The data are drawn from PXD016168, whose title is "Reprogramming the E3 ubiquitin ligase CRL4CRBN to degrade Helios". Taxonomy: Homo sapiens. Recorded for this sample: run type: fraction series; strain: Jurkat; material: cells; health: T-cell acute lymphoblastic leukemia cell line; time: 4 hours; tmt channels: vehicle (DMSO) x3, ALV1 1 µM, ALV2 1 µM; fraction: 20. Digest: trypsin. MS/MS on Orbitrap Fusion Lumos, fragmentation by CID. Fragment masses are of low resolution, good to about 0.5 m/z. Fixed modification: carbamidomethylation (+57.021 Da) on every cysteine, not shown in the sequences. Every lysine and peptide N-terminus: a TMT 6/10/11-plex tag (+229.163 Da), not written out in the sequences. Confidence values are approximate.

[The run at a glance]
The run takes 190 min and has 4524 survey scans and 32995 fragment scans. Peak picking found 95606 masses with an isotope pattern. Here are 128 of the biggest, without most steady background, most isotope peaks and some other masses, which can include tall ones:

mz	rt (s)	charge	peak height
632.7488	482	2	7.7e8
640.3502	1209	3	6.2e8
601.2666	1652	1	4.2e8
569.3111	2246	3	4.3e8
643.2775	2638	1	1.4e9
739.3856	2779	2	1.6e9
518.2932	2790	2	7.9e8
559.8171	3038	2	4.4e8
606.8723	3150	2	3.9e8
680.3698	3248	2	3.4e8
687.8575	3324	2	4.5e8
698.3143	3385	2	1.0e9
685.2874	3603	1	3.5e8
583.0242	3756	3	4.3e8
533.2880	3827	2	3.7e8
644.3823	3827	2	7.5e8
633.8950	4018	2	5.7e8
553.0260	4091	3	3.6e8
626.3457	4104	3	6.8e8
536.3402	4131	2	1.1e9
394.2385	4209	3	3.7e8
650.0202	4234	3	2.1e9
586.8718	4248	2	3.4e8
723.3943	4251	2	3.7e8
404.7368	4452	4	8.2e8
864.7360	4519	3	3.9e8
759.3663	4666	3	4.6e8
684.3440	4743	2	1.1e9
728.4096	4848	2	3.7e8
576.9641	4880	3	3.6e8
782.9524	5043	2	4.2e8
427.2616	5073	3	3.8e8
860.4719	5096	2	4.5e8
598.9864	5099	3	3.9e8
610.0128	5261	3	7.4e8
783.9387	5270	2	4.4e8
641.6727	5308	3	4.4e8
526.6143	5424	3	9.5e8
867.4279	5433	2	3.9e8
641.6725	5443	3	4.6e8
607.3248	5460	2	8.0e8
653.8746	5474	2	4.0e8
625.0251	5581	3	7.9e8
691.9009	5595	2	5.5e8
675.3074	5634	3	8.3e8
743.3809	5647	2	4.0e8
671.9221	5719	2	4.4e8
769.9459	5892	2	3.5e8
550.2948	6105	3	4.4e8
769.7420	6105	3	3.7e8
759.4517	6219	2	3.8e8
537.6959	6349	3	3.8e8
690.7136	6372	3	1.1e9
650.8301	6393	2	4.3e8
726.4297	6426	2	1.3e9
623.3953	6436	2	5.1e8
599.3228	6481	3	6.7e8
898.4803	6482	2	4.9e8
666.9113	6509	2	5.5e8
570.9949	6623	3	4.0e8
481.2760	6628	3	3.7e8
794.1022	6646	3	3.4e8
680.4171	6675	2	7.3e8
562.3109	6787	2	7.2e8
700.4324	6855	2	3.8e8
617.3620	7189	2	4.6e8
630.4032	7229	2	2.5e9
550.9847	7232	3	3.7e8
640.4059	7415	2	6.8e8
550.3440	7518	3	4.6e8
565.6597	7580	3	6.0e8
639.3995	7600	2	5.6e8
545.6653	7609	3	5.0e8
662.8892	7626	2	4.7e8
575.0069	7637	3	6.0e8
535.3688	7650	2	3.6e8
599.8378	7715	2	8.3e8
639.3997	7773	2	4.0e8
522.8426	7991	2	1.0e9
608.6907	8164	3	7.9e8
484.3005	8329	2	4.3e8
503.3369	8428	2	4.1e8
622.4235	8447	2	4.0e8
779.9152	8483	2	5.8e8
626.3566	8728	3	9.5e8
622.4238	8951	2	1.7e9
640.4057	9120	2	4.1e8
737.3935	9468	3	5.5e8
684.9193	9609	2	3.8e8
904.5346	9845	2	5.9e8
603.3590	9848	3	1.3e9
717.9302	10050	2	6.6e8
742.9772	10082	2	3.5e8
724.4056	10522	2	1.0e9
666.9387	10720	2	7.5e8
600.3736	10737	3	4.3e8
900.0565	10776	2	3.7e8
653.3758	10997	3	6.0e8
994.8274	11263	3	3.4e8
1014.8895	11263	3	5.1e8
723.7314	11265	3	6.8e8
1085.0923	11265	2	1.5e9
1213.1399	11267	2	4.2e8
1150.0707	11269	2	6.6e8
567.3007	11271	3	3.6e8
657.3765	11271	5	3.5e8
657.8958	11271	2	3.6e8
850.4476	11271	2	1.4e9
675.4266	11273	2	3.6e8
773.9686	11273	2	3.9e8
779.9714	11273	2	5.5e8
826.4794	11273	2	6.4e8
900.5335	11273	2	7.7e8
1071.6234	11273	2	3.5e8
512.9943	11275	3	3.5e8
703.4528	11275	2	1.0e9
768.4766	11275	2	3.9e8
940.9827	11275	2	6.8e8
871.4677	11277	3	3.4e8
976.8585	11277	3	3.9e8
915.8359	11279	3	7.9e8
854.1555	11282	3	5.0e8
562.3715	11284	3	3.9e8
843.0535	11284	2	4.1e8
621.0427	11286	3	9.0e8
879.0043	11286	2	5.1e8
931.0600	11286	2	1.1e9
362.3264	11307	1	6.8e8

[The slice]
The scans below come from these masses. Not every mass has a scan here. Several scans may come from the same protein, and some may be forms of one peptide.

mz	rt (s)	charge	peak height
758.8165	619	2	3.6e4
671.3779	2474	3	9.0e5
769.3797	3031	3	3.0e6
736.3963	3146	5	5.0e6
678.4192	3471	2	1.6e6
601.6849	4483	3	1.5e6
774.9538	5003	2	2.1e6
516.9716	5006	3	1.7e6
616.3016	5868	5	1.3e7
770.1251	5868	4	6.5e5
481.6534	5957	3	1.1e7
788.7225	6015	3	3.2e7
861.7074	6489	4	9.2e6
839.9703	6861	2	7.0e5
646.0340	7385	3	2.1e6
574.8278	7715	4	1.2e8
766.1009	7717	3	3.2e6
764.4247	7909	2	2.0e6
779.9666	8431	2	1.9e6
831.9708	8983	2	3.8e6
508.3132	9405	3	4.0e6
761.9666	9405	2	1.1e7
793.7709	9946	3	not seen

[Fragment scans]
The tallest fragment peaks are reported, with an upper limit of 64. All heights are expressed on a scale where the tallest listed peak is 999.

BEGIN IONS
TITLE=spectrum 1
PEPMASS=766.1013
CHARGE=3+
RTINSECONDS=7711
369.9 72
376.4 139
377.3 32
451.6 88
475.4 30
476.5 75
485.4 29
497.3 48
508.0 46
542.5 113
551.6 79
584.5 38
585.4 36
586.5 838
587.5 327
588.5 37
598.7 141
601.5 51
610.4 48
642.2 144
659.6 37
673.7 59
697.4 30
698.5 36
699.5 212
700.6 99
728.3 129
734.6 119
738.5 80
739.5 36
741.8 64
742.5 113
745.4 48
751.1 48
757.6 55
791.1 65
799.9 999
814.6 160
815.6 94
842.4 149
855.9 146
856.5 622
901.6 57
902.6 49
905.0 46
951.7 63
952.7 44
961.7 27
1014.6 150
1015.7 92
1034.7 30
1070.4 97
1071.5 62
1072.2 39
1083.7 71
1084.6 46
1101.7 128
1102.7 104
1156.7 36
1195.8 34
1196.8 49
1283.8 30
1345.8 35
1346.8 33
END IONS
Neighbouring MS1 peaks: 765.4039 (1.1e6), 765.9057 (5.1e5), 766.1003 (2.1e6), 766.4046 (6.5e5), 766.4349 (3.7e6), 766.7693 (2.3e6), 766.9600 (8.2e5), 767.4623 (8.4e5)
Proposed peptides:
#1 NVTGHYISPFHDIPLK (confidence 99%)
Protein: Inorganic pyrophosphatase 2, mitochondrial (PPA2, Q9H2U2)
What each peak is: b12++ (799.9), y3 (586.5), y3 isotope (587.5), y4 (699.5), y5 (814.6), b7 (1014.6), b13++ (855.9), y9++ (642.2), y8++ (598.7), y1 (376.4), b8 (1101.7), b8-H2O++ (542.5), b8 isotope (1102.7), y4 isotope (700.6), y5 isotope (815.6), b7 isotope (1015.7), b6++ (451.6), b5 (738.5), b8++ (551.6), y6++ (476.5), b5++ (369.9), y6 (951.7), b10++ (673.7), b6 (901.6), b4 (601.5), b7++ (508.0), y6 isotope (952.7), b4-NH3 (584.5), y10++ (698.5), b5 isotope (739.5), b10 (1345.8), y8 (1195.8), b10 isotope (1346.8), y1 isotope (377.3)

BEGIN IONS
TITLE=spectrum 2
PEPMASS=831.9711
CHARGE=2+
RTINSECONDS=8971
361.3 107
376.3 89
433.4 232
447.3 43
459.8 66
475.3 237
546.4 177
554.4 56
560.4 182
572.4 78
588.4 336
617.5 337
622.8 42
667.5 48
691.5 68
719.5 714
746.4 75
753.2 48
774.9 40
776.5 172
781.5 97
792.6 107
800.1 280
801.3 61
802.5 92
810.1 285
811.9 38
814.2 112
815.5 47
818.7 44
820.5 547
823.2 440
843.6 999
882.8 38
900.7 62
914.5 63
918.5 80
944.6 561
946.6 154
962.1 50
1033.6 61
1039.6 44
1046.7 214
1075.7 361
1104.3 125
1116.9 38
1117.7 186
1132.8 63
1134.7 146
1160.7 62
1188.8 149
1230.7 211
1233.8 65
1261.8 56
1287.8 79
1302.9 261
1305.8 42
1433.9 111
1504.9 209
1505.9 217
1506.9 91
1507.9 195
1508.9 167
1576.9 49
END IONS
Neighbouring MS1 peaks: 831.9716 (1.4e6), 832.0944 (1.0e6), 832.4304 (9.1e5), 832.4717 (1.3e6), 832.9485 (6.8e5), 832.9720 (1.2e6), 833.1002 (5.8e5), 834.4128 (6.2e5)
Proposed peptides:
#1 MNLMTPEALGK (confidence 99%)
Protein: Exocyst complex component 8 (EXOC8, Q8IYI6)
What each peak is: y6 (843.6), b4 (719.5), y7 (944.6), b5 (820.5), prec-H2O++ (823.2), y8 (1075.7), y4 (617.5), b3 (588.4), y10 (1302.9), b2 (475.3), y2 (433.4), b7 (1046.7), b9 (1230.7), b8 (1117.7), a3 (560.4), y3 (546.4), y9 (1188.8), b1 (361.3), b5-H2O (802.5), y1 (376.3), b10 (1287.8), y5 (746.4), a4 (691.5), b6-NH3 (900.7), a2 (447.3)

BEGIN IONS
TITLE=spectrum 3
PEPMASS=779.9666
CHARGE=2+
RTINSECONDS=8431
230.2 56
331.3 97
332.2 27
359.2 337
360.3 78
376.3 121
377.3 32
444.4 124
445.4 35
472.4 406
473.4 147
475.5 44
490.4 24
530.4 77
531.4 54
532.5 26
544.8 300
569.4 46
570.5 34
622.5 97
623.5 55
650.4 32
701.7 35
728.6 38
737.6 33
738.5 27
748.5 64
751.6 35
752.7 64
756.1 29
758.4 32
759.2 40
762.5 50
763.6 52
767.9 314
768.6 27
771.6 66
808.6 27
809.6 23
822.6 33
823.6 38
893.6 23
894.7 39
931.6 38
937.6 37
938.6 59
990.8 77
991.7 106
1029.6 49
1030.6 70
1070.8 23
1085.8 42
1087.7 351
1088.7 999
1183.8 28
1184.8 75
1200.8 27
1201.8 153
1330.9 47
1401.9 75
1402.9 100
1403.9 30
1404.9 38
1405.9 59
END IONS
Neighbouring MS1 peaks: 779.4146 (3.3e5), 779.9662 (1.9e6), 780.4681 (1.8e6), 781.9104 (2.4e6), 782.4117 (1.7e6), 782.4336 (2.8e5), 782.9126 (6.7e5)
Proposed peptides:
#1 ELPPAAEFVK (confidence 99%)
Protein: tRNA (32-2'-O)-methyltransferase regulator THADA (THADA, Q6YHU6)
What each peak is: b2 (472.4), y8 (1087.7), b1 (359.2), y8++ (544.8), b2 isotope (473.4), a2 (444.4), y1 (376.3), a1 (331.3), y3 (622.5), b1 isotope (360.3), y7 (990.8), b3 (569.4), y2 (475.5), b7 (937.6), y4 (751.6), b5 (737.6), y5 (822.6), y1 isotope (377.3), b6 (808.6), y9 (1200.8), y6 (893.6)

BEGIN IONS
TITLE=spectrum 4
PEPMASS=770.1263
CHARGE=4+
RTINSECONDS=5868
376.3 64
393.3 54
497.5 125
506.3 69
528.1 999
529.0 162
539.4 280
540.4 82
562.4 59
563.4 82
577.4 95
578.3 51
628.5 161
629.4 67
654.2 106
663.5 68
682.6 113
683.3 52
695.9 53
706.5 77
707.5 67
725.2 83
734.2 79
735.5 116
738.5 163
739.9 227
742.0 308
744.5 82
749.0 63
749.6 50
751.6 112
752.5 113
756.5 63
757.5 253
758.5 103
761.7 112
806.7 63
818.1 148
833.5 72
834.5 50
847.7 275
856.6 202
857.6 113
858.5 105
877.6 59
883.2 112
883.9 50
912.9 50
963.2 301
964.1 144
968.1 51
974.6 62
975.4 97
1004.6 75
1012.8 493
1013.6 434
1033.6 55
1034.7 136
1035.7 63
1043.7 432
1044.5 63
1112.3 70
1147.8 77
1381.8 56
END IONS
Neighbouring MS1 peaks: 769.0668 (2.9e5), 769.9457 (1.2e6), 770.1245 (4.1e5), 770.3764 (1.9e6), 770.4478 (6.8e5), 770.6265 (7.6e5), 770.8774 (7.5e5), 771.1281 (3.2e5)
Proposed peptides:
#1 IAVDEVHCCSQWGHDFRPDYK (confidence 99%)
Protein: ATP-dependent DNA helicase Q1 (RECQL, P46063)
What each peak is: y6++ (528.1), b15++ (1012.8), y13++ (963.2), y2 (539.4), b5 (757.5), b6 (856.6), b4 (628.5), b7++ (497.5), y9++ (682.6), b6 isotope (857.6), y12++ (883.2), y4 (751.6), y8++ (654.2), b5 isotope (758.5), b8++ (577.4), y2 isotope (540.4), b4 isotope (629.4), y1 (376.3), b13-H2O++ (877.6)

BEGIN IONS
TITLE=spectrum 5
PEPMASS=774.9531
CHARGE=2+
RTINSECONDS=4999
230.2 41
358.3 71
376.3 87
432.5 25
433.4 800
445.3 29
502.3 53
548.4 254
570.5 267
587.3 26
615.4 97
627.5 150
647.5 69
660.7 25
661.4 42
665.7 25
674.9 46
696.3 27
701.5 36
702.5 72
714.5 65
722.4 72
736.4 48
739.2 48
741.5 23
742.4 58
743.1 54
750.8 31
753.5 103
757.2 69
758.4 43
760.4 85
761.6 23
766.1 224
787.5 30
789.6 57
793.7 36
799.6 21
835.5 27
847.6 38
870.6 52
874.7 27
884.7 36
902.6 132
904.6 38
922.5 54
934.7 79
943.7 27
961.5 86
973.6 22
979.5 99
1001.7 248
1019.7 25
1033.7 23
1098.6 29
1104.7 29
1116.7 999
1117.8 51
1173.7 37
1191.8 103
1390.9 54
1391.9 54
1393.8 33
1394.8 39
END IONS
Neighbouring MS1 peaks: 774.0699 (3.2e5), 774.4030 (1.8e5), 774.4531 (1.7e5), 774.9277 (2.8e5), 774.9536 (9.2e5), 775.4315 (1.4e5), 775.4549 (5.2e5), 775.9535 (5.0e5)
Proposed peptides:
#1 QSGLSSLVN[Deamidated]GK (confidence 99%)
Protein: E3 ubiquitin-protein ligase TRIM33 (TRIM33, Q9UPN9)
What each peak is: b9 (1116.7), y2 (433.4), y3 (548.4), b8 (1001.7), prec-H2O++ (766.1), b7 (902.6), y10 (1191.8), b4 (615.4), y1 (376.3), y5 (760.4), y7 (934.7), b5 (702.5), b1 (358.3), y4 (647.5), b6 (789.6), b3 (502.3), b9 isotope (1117.8), y6 (847.6), b10 (1173.7), b7-H2O (884.7), b2 (445.3), y9 (1104.7), b9-H2O (1098.6)

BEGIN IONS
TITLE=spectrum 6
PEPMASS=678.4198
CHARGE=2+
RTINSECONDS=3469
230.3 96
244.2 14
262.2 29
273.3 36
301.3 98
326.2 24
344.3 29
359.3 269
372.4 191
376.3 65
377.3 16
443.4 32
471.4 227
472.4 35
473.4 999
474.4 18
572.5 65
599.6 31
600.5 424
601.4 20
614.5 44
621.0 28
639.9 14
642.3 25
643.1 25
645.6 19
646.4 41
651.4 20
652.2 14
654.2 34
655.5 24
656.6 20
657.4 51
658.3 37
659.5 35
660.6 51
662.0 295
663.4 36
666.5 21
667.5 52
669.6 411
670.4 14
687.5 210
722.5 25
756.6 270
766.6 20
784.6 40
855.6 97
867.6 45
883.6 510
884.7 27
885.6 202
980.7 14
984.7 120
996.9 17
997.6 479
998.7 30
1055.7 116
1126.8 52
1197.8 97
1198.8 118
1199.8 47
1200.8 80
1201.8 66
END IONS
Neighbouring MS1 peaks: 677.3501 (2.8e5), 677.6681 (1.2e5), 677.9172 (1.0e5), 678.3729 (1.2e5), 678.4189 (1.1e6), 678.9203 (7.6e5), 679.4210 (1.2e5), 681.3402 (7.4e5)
Proposed peptides:
#1 AAVESPVPK (confidence 99%)
Protein: Transmembrane protein 102 (TMEM102, Q8N9M5)
What each peak is: y2 (473.4), b7 (883.6), b4 (600.5), y5 (756.6), y1-NH3 (359.3), b3 (471.4), b5 (687.5), y6 (885.6), b2 (372.4), y7 (984.7), y8 (1055.7), b1 (301.3), a7 (855.6), y1 (376.3), y3 (572.5), y6-H2O (867.6), b6 (784.6), a1 (273.3), b3 isotope (472.4), a2 (344.3), b7 isotope (884.7), b4 isotope (601.4), b6-H2O (766.6), y2 isotope (474.4), y1 isotope (377.3), b8 (980.7)

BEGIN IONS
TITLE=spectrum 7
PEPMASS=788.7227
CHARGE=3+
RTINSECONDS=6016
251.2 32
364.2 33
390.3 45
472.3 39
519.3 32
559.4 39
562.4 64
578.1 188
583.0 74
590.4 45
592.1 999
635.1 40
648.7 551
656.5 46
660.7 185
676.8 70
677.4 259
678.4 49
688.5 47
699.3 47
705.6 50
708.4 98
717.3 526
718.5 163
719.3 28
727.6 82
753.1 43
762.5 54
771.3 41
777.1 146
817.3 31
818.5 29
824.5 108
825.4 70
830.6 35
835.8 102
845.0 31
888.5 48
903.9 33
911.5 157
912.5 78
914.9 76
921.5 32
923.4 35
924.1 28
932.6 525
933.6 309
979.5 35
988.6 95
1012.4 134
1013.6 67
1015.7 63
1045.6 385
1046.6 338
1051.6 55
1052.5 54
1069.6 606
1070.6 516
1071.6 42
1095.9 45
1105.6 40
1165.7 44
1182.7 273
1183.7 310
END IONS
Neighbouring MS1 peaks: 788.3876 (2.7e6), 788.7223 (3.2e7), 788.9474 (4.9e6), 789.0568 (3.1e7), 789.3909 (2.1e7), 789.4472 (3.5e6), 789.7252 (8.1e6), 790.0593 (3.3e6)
Proposed peptides:
#1 ISEEEDLHLGTSFSAETNR (confidence 99%)
Protein: Splicing factor C9orf78 (C9orf78, Q9NZ63)
What each peak is: y11++ or b8++ (592.1), y10 (1069.6), b9++ (648.7), y13++ (717.3), b6 (932.6), y10 isotope (1070.6), b7 (1045.6), b6 isotope (933.6), y11 or b8 (1182.7), y6 (677.4), y12++ (660.7), y8 (911.5), y9 (1012.4), y7 (824.5), b11++ (727.6), y8 isotope (912.5), y7 isotope (825.4), y9 isotope (1013.6), y6 isotope (678.4), b4 (688.5), y3 (390.3), y5 (590.4), b3 (559.4), y4 (519.3)

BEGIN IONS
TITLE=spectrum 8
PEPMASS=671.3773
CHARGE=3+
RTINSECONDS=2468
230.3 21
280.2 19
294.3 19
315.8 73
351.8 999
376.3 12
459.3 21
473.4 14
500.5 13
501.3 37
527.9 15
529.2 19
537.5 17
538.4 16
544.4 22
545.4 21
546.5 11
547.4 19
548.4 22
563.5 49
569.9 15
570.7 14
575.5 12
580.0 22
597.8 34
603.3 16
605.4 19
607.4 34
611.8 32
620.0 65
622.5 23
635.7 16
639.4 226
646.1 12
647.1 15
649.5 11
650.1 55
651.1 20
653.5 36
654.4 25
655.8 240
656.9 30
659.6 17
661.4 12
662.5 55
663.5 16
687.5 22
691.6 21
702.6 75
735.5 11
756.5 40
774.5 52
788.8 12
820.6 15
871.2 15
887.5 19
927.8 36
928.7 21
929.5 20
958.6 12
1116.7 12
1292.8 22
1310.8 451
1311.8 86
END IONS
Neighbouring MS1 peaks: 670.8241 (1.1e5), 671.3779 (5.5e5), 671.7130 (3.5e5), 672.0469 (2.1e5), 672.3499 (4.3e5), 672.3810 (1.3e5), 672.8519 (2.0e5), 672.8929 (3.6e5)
Proposed peptides:
#1 KDPPSAALSGEGATPR (confidence 99%)
Protein: Period circadian protein homolog 1 (PER1, O15534)
What each peak is: b2++ (351.8), y14 (1310.8), y14++ (655.8), y14 isotope (1311.8), b2 (702.6), y6++ (315.8), b8++ (620.0), y8 (774.5), b7++ (563.5), y5 (501.3), y13++ (607.4), y14-H2O (1292.8), y7 (687.5)

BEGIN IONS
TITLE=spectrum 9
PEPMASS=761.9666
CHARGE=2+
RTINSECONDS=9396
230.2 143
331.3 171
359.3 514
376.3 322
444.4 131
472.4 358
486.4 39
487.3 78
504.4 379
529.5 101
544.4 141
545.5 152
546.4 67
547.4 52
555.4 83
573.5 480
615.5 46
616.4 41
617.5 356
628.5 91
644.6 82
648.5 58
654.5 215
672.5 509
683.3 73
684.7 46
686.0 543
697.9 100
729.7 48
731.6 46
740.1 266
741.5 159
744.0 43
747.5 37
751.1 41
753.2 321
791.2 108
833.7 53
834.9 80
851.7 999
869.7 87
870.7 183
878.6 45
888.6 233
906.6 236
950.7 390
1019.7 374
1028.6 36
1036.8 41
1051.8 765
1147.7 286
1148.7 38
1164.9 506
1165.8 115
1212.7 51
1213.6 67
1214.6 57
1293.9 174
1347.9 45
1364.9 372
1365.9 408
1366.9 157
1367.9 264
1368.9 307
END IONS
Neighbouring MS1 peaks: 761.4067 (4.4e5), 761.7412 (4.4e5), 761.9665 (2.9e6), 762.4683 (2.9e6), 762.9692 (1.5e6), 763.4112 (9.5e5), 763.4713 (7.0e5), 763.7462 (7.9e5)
Proposed peptides:
#1 EITVSFLQK (confidence 99%)
Protein: Hyaluronan mediated motility receptor (HMMR, O75330)
What each peak is: y5 (851.7), y7 (1051.8), b1 (359.3), b4 (672.5), y8 (1164.9), b3 (573.5), y6 (950.7), y2 (504.4), b7 (1019.7), b2 (472.4), y3 (617.5), y1 (376.3), prec-H2O++ (753.2), b8 (1147.7), b6 (906.6), b6-H2O (888.6), b4-H2O (654.5), a1 (331.3), b5-H2O (741.5), a3 (545.5), a2 (444.4), y8 isotope (1165.8), b3-H2O (555.4), a4 (644.6), y2-NH3 (487.3), y5-H2O (833.7), a5 (731.6), a6 (878.6), y2-H2O (486.4), b8 isotope (1148.7), y4-NH3 (747.5)

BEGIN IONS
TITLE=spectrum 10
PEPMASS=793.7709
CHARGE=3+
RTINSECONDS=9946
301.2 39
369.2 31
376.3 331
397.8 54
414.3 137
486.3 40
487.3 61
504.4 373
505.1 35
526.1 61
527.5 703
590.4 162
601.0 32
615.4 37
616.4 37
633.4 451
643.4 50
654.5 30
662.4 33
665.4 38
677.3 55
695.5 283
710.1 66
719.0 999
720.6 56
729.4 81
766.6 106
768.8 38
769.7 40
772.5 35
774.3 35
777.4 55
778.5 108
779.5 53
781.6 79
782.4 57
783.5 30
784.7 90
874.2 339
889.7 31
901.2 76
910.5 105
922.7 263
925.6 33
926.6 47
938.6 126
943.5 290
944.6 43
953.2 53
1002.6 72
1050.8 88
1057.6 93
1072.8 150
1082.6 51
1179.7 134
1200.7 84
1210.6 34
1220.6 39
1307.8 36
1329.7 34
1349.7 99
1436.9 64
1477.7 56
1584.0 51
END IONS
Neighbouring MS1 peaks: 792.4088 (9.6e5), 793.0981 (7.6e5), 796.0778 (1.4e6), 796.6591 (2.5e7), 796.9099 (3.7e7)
Proposed peptides:
#1 ALLPAVQQEQEFYEQK (confidence 99%)
Protein: E3 ubiquitin-protein ligase RNF216 (RNF216, Q9NWF9)
What each peak is: b11++ (719.0), b3 (527.5), y3 (633.4), y2 (504.4), b13++ (874.2), y1 (376.3), y5 (943.5), b5 (695.5), b7 (922.7), b9++ (590.4), y6 (1072.8), b2 (414.3), b9 (1179.7), b14++ (938.6), y4-H2O (778.5), a6 (766.6), y10-H2O++ (784.7), b8 (1050.8), y7 (1200.7), y9++ (729.4), b15++ (1002.6), b11-H2O++ (710.1), b11 (1436.9), b8++ (526.1), y2-NH3 (487.3), b12 (1584.0), y5-NH3 (926.6), y5 isotope (944.6), y2-H2O (486.3), b1 (301.2), y8++ (665.4), y3-NH3 (616.4), y3-H2O (615.4), b10 (1307.8), y8 (1329.7), y5-H2O (925.6), y7++ (601.0), b10++ (654.5)

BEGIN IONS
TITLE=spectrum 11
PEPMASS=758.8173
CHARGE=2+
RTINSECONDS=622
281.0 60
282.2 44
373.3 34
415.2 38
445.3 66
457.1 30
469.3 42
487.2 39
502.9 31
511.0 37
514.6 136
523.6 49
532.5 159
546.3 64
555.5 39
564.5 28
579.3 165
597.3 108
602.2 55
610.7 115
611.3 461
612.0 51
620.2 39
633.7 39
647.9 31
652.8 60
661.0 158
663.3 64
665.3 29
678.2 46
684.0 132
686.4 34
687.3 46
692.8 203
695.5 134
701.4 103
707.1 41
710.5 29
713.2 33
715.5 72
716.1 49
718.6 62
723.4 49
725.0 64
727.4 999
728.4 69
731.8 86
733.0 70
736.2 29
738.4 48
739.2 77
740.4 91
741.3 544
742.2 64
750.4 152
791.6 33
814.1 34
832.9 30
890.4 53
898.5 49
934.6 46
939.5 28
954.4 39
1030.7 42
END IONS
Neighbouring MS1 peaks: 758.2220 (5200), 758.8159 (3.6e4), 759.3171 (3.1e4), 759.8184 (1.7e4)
Proposed peptides: no confident match

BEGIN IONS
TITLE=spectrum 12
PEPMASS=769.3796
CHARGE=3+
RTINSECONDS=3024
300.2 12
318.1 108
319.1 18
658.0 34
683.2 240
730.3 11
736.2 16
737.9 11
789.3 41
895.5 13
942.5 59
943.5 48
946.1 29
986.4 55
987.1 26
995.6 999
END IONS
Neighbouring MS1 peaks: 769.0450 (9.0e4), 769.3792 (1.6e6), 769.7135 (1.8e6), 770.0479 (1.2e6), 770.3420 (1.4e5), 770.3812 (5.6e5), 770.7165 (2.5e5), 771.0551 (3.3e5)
Proposed peptides:
#1 DSVM[Oxidation]SANGKPDPDTVPDS (confidence 60%)
#2 something unlisted (confidence 40%)
Protein: Large ribosomal subunit protein uL10m (MRPL10, Q7Z7H8), if the peptide is right
What each peak is: b9++ (683.2), y3 (318.1), y9 (942.5), b11++ (789.3), y7 (730.3)

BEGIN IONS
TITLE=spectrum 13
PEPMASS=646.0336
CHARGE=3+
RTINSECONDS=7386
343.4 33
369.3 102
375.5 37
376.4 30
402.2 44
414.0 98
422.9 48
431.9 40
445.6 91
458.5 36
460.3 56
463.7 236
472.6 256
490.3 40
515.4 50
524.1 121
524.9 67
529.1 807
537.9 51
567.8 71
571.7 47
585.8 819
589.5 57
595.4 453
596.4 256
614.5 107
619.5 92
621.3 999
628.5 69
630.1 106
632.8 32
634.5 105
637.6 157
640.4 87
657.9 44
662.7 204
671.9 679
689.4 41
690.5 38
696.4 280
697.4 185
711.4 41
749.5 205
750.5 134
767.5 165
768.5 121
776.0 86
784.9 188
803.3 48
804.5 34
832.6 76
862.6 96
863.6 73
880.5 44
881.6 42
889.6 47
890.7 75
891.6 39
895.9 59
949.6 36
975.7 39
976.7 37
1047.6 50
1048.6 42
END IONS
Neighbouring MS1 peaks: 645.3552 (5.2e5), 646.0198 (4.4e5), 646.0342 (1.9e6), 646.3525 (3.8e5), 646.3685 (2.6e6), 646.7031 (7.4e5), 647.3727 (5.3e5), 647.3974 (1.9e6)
Proposed peptides:
#1 HAGFTTVLLATPEPPR (confidence 99%)
Protein: Transmembrane protein 102 (TMEM102, Q8N9M5)
What each peak is: b10++ (621.3), b9++ (585.8), b8++ (529.1), b11++ (671.9), y5 (595.4), y6 (696.4), b7++ (472.6), y7-H2O (749.5), b11-H2O++ (662.7), y7 (767.5), a4 (614.5), y3 (369.3), prec-H2O+++ (640.4), y8 (880.5)

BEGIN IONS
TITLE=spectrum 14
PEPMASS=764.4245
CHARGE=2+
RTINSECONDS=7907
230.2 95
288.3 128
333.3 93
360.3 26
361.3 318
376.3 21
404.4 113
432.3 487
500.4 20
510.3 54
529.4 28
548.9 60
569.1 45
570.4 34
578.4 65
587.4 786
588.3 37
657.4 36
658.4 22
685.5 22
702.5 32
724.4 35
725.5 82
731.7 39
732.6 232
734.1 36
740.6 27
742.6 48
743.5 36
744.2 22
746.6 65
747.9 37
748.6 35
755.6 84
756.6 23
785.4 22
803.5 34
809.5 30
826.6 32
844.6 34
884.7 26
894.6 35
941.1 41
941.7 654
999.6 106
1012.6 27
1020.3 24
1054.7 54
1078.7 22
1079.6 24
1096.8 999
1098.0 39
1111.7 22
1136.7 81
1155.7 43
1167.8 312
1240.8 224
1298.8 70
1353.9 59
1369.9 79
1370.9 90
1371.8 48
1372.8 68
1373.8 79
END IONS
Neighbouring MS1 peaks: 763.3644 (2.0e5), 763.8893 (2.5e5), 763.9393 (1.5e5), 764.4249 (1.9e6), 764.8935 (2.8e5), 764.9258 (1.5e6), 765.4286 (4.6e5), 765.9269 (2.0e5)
Proposed peptides:
#1 MAPPVTDLGELR (confidence 99%)
Protein: Oxygen-dependent coproporphyrinogen-III oxidase, mitochondrial (CPOX, P36551)
What each peak is: y10 (1096.8), y5 (587.4), b7 (941.7), b2 (432.3), b1 (361.3), y11 (1167.8), b10 (1240.8), y2 (288.3), a2 (404.4), y9 (999.6), a1 (333.3), prec-H2O++ (755.6), b5 (725.5), y10++ (548.9), b11 (1353.9), b8 (1054.7), y5 isotope (588.3), y5-NH3 (570.4), y7 (803.5), y6 (702.5), b6 (826.6), b3 (529.4), y10-NH3 (1079.6), y6-NH3 (685.5), y10-H2O (1078.7), b9 (1111.7), y9++ (500.4)

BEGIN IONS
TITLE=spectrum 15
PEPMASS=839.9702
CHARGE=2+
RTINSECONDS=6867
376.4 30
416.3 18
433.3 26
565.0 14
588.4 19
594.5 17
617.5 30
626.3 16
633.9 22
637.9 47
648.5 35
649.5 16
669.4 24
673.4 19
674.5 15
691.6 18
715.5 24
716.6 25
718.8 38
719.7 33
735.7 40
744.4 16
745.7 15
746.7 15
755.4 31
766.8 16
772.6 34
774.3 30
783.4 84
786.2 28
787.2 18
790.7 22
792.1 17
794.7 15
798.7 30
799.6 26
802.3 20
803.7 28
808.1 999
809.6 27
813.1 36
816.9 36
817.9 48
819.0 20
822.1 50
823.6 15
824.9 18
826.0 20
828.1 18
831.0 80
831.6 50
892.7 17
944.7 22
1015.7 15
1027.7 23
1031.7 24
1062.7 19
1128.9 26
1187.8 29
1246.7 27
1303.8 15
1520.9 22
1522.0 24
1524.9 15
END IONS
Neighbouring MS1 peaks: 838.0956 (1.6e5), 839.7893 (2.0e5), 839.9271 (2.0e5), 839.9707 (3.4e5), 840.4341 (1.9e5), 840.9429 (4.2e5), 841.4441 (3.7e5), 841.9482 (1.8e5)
Compared with scan 2, this peptide measures about 16.00 Da heavier. Shared peaks include scan 2's y1, y2, y4 and y7. Moved by the same mass: that scan's b4 to 735.7, b9 to 1246.7.
Proposed peptides:
#1 MNLM[Oxidation]TPEALGK (confidence 75%)
#2 M[Oxidation]NLMTPEALGK (confidence 15%)
Protein: Exocyst complex component 8 (EXOC8, Q8IYI6)
What each peak is, taking the likeliest candidate: prec-H2O++ (831.0), b4 (735.7), y1 (376.4), y4 (617.5), y9-NH3 (1187.8), b9 (1246.7), y2 (433.3), y7 (944.7)

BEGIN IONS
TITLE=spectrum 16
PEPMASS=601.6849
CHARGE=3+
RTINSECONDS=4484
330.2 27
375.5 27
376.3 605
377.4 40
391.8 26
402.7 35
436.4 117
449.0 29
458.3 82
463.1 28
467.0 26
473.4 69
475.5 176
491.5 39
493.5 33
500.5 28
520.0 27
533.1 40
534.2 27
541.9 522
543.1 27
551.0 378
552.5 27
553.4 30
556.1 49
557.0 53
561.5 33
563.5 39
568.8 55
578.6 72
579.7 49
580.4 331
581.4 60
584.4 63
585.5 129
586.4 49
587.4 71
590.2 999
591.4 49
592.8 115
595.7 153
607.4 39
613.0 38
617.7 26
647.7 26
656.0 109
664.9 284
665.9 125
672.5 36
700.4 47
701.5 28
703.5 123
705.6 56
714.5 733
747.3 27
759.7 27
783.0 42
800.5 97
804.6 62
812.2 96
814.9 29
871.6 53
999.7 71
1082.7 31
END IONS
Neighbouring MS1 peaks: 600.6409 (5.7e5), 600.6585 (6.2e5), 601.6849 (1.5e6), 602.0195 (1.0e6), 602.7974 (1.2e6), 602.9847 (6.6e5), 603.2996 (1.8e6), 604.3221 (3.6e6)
Proposed peptides:
#1 QNLSQAQTLDVK (confidence 99%)
Protein: Transmembrane protein 180 (MFSD13A, Q14CX5)
What each peak is: b11++ (714.5), y1 (376.3), b8-H2O++ (541.9), b8++ (551.0), b10++ (664.9), y2 (475.5), prec-H2O+++ (595.7), b3 (585.5), y4 (703.5), b6++ (436.4), b10-H2O++ (656.0), b5 (800.5), b7 (999.7), y5 (804.6), b6 (871.6), b3 isotope (586.4), y1 isotope (377.4), b9++ (607.4), b4 (672.5), y6++ (467.0)

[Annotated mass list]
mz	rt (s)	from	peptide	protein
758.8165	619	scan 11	unassigned	-
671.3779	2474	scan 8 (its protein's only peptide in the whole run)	KDPPSAALSGEGATPR	PER1 (rests on one peptide)
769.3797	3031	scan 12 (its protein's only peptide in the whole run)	DSVM[Oxidation]SANGKPDPDTVPDS (uncertain)	MRPL10, if the peptide is right (rests on one peptide)
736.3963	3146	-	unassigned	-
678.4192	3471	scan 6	AAVESPVPK	TMEM102
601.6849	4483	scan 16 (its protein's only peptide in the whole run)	QNLSQAQTLDVK	MFSD13A (rests on one peptide)
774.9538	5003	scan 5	QSGLSSLVN[Deamidated]GK	TRIM33
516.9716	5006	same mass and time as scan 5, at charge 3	QSGLSSLVN[Deamidated]GK	TRIM33
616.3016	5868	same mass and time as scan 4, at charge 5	IAVDEVHCCSQWGHDFRPDYK	RECQL
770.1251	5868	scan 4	IAVDEVHCCSQWGHDFRPDYK	RECQL
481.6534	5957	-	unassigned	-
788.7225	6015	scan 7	ISEEEDLHLGTSFSAETNR	C9orf78
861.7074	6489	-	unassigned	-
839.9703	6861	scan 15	MNLM[Oxidation]TPEALGK (site uncertain)	EXOC8
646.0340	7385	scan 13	HAGFTTVLLATPEPPR	TMEM102
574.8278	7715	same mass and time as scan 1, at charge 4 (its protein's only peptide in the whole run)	NVTGHYISPFHDIPLK	PPA2 (rests on one peptide)
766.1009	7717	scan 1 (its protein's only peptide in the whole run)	NVTGHYISPFHDIPLK	PPA2 (rests on one peptide)
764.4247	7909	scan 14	MAPPVTDLGELR	CPOX
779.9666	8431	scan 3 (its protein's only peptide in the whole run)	ELPPAAEFVK	THADA (rests on one peptide)
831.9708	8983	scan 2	MNLMTPEALGK	EXOC8
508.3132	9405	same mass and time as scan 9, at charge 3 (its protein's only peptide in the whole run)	EITVSFLQK	HMMR (rests on one peptide)
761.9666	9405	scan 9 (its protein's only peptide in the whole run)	EITVSFLQK	HMMR (rests on one peptide)
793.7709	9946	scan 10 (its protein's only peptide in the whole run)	ALLPAVQQEQEFYEQK	RNF216 (rests on one peptide)

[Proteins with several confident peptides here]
- Scans 6 and 13: 2 peptides of Transmembrane protein 102 (TMEM102, Q8N9M5). These scans cover residues 242-250 and 296-311 of its 508 residues.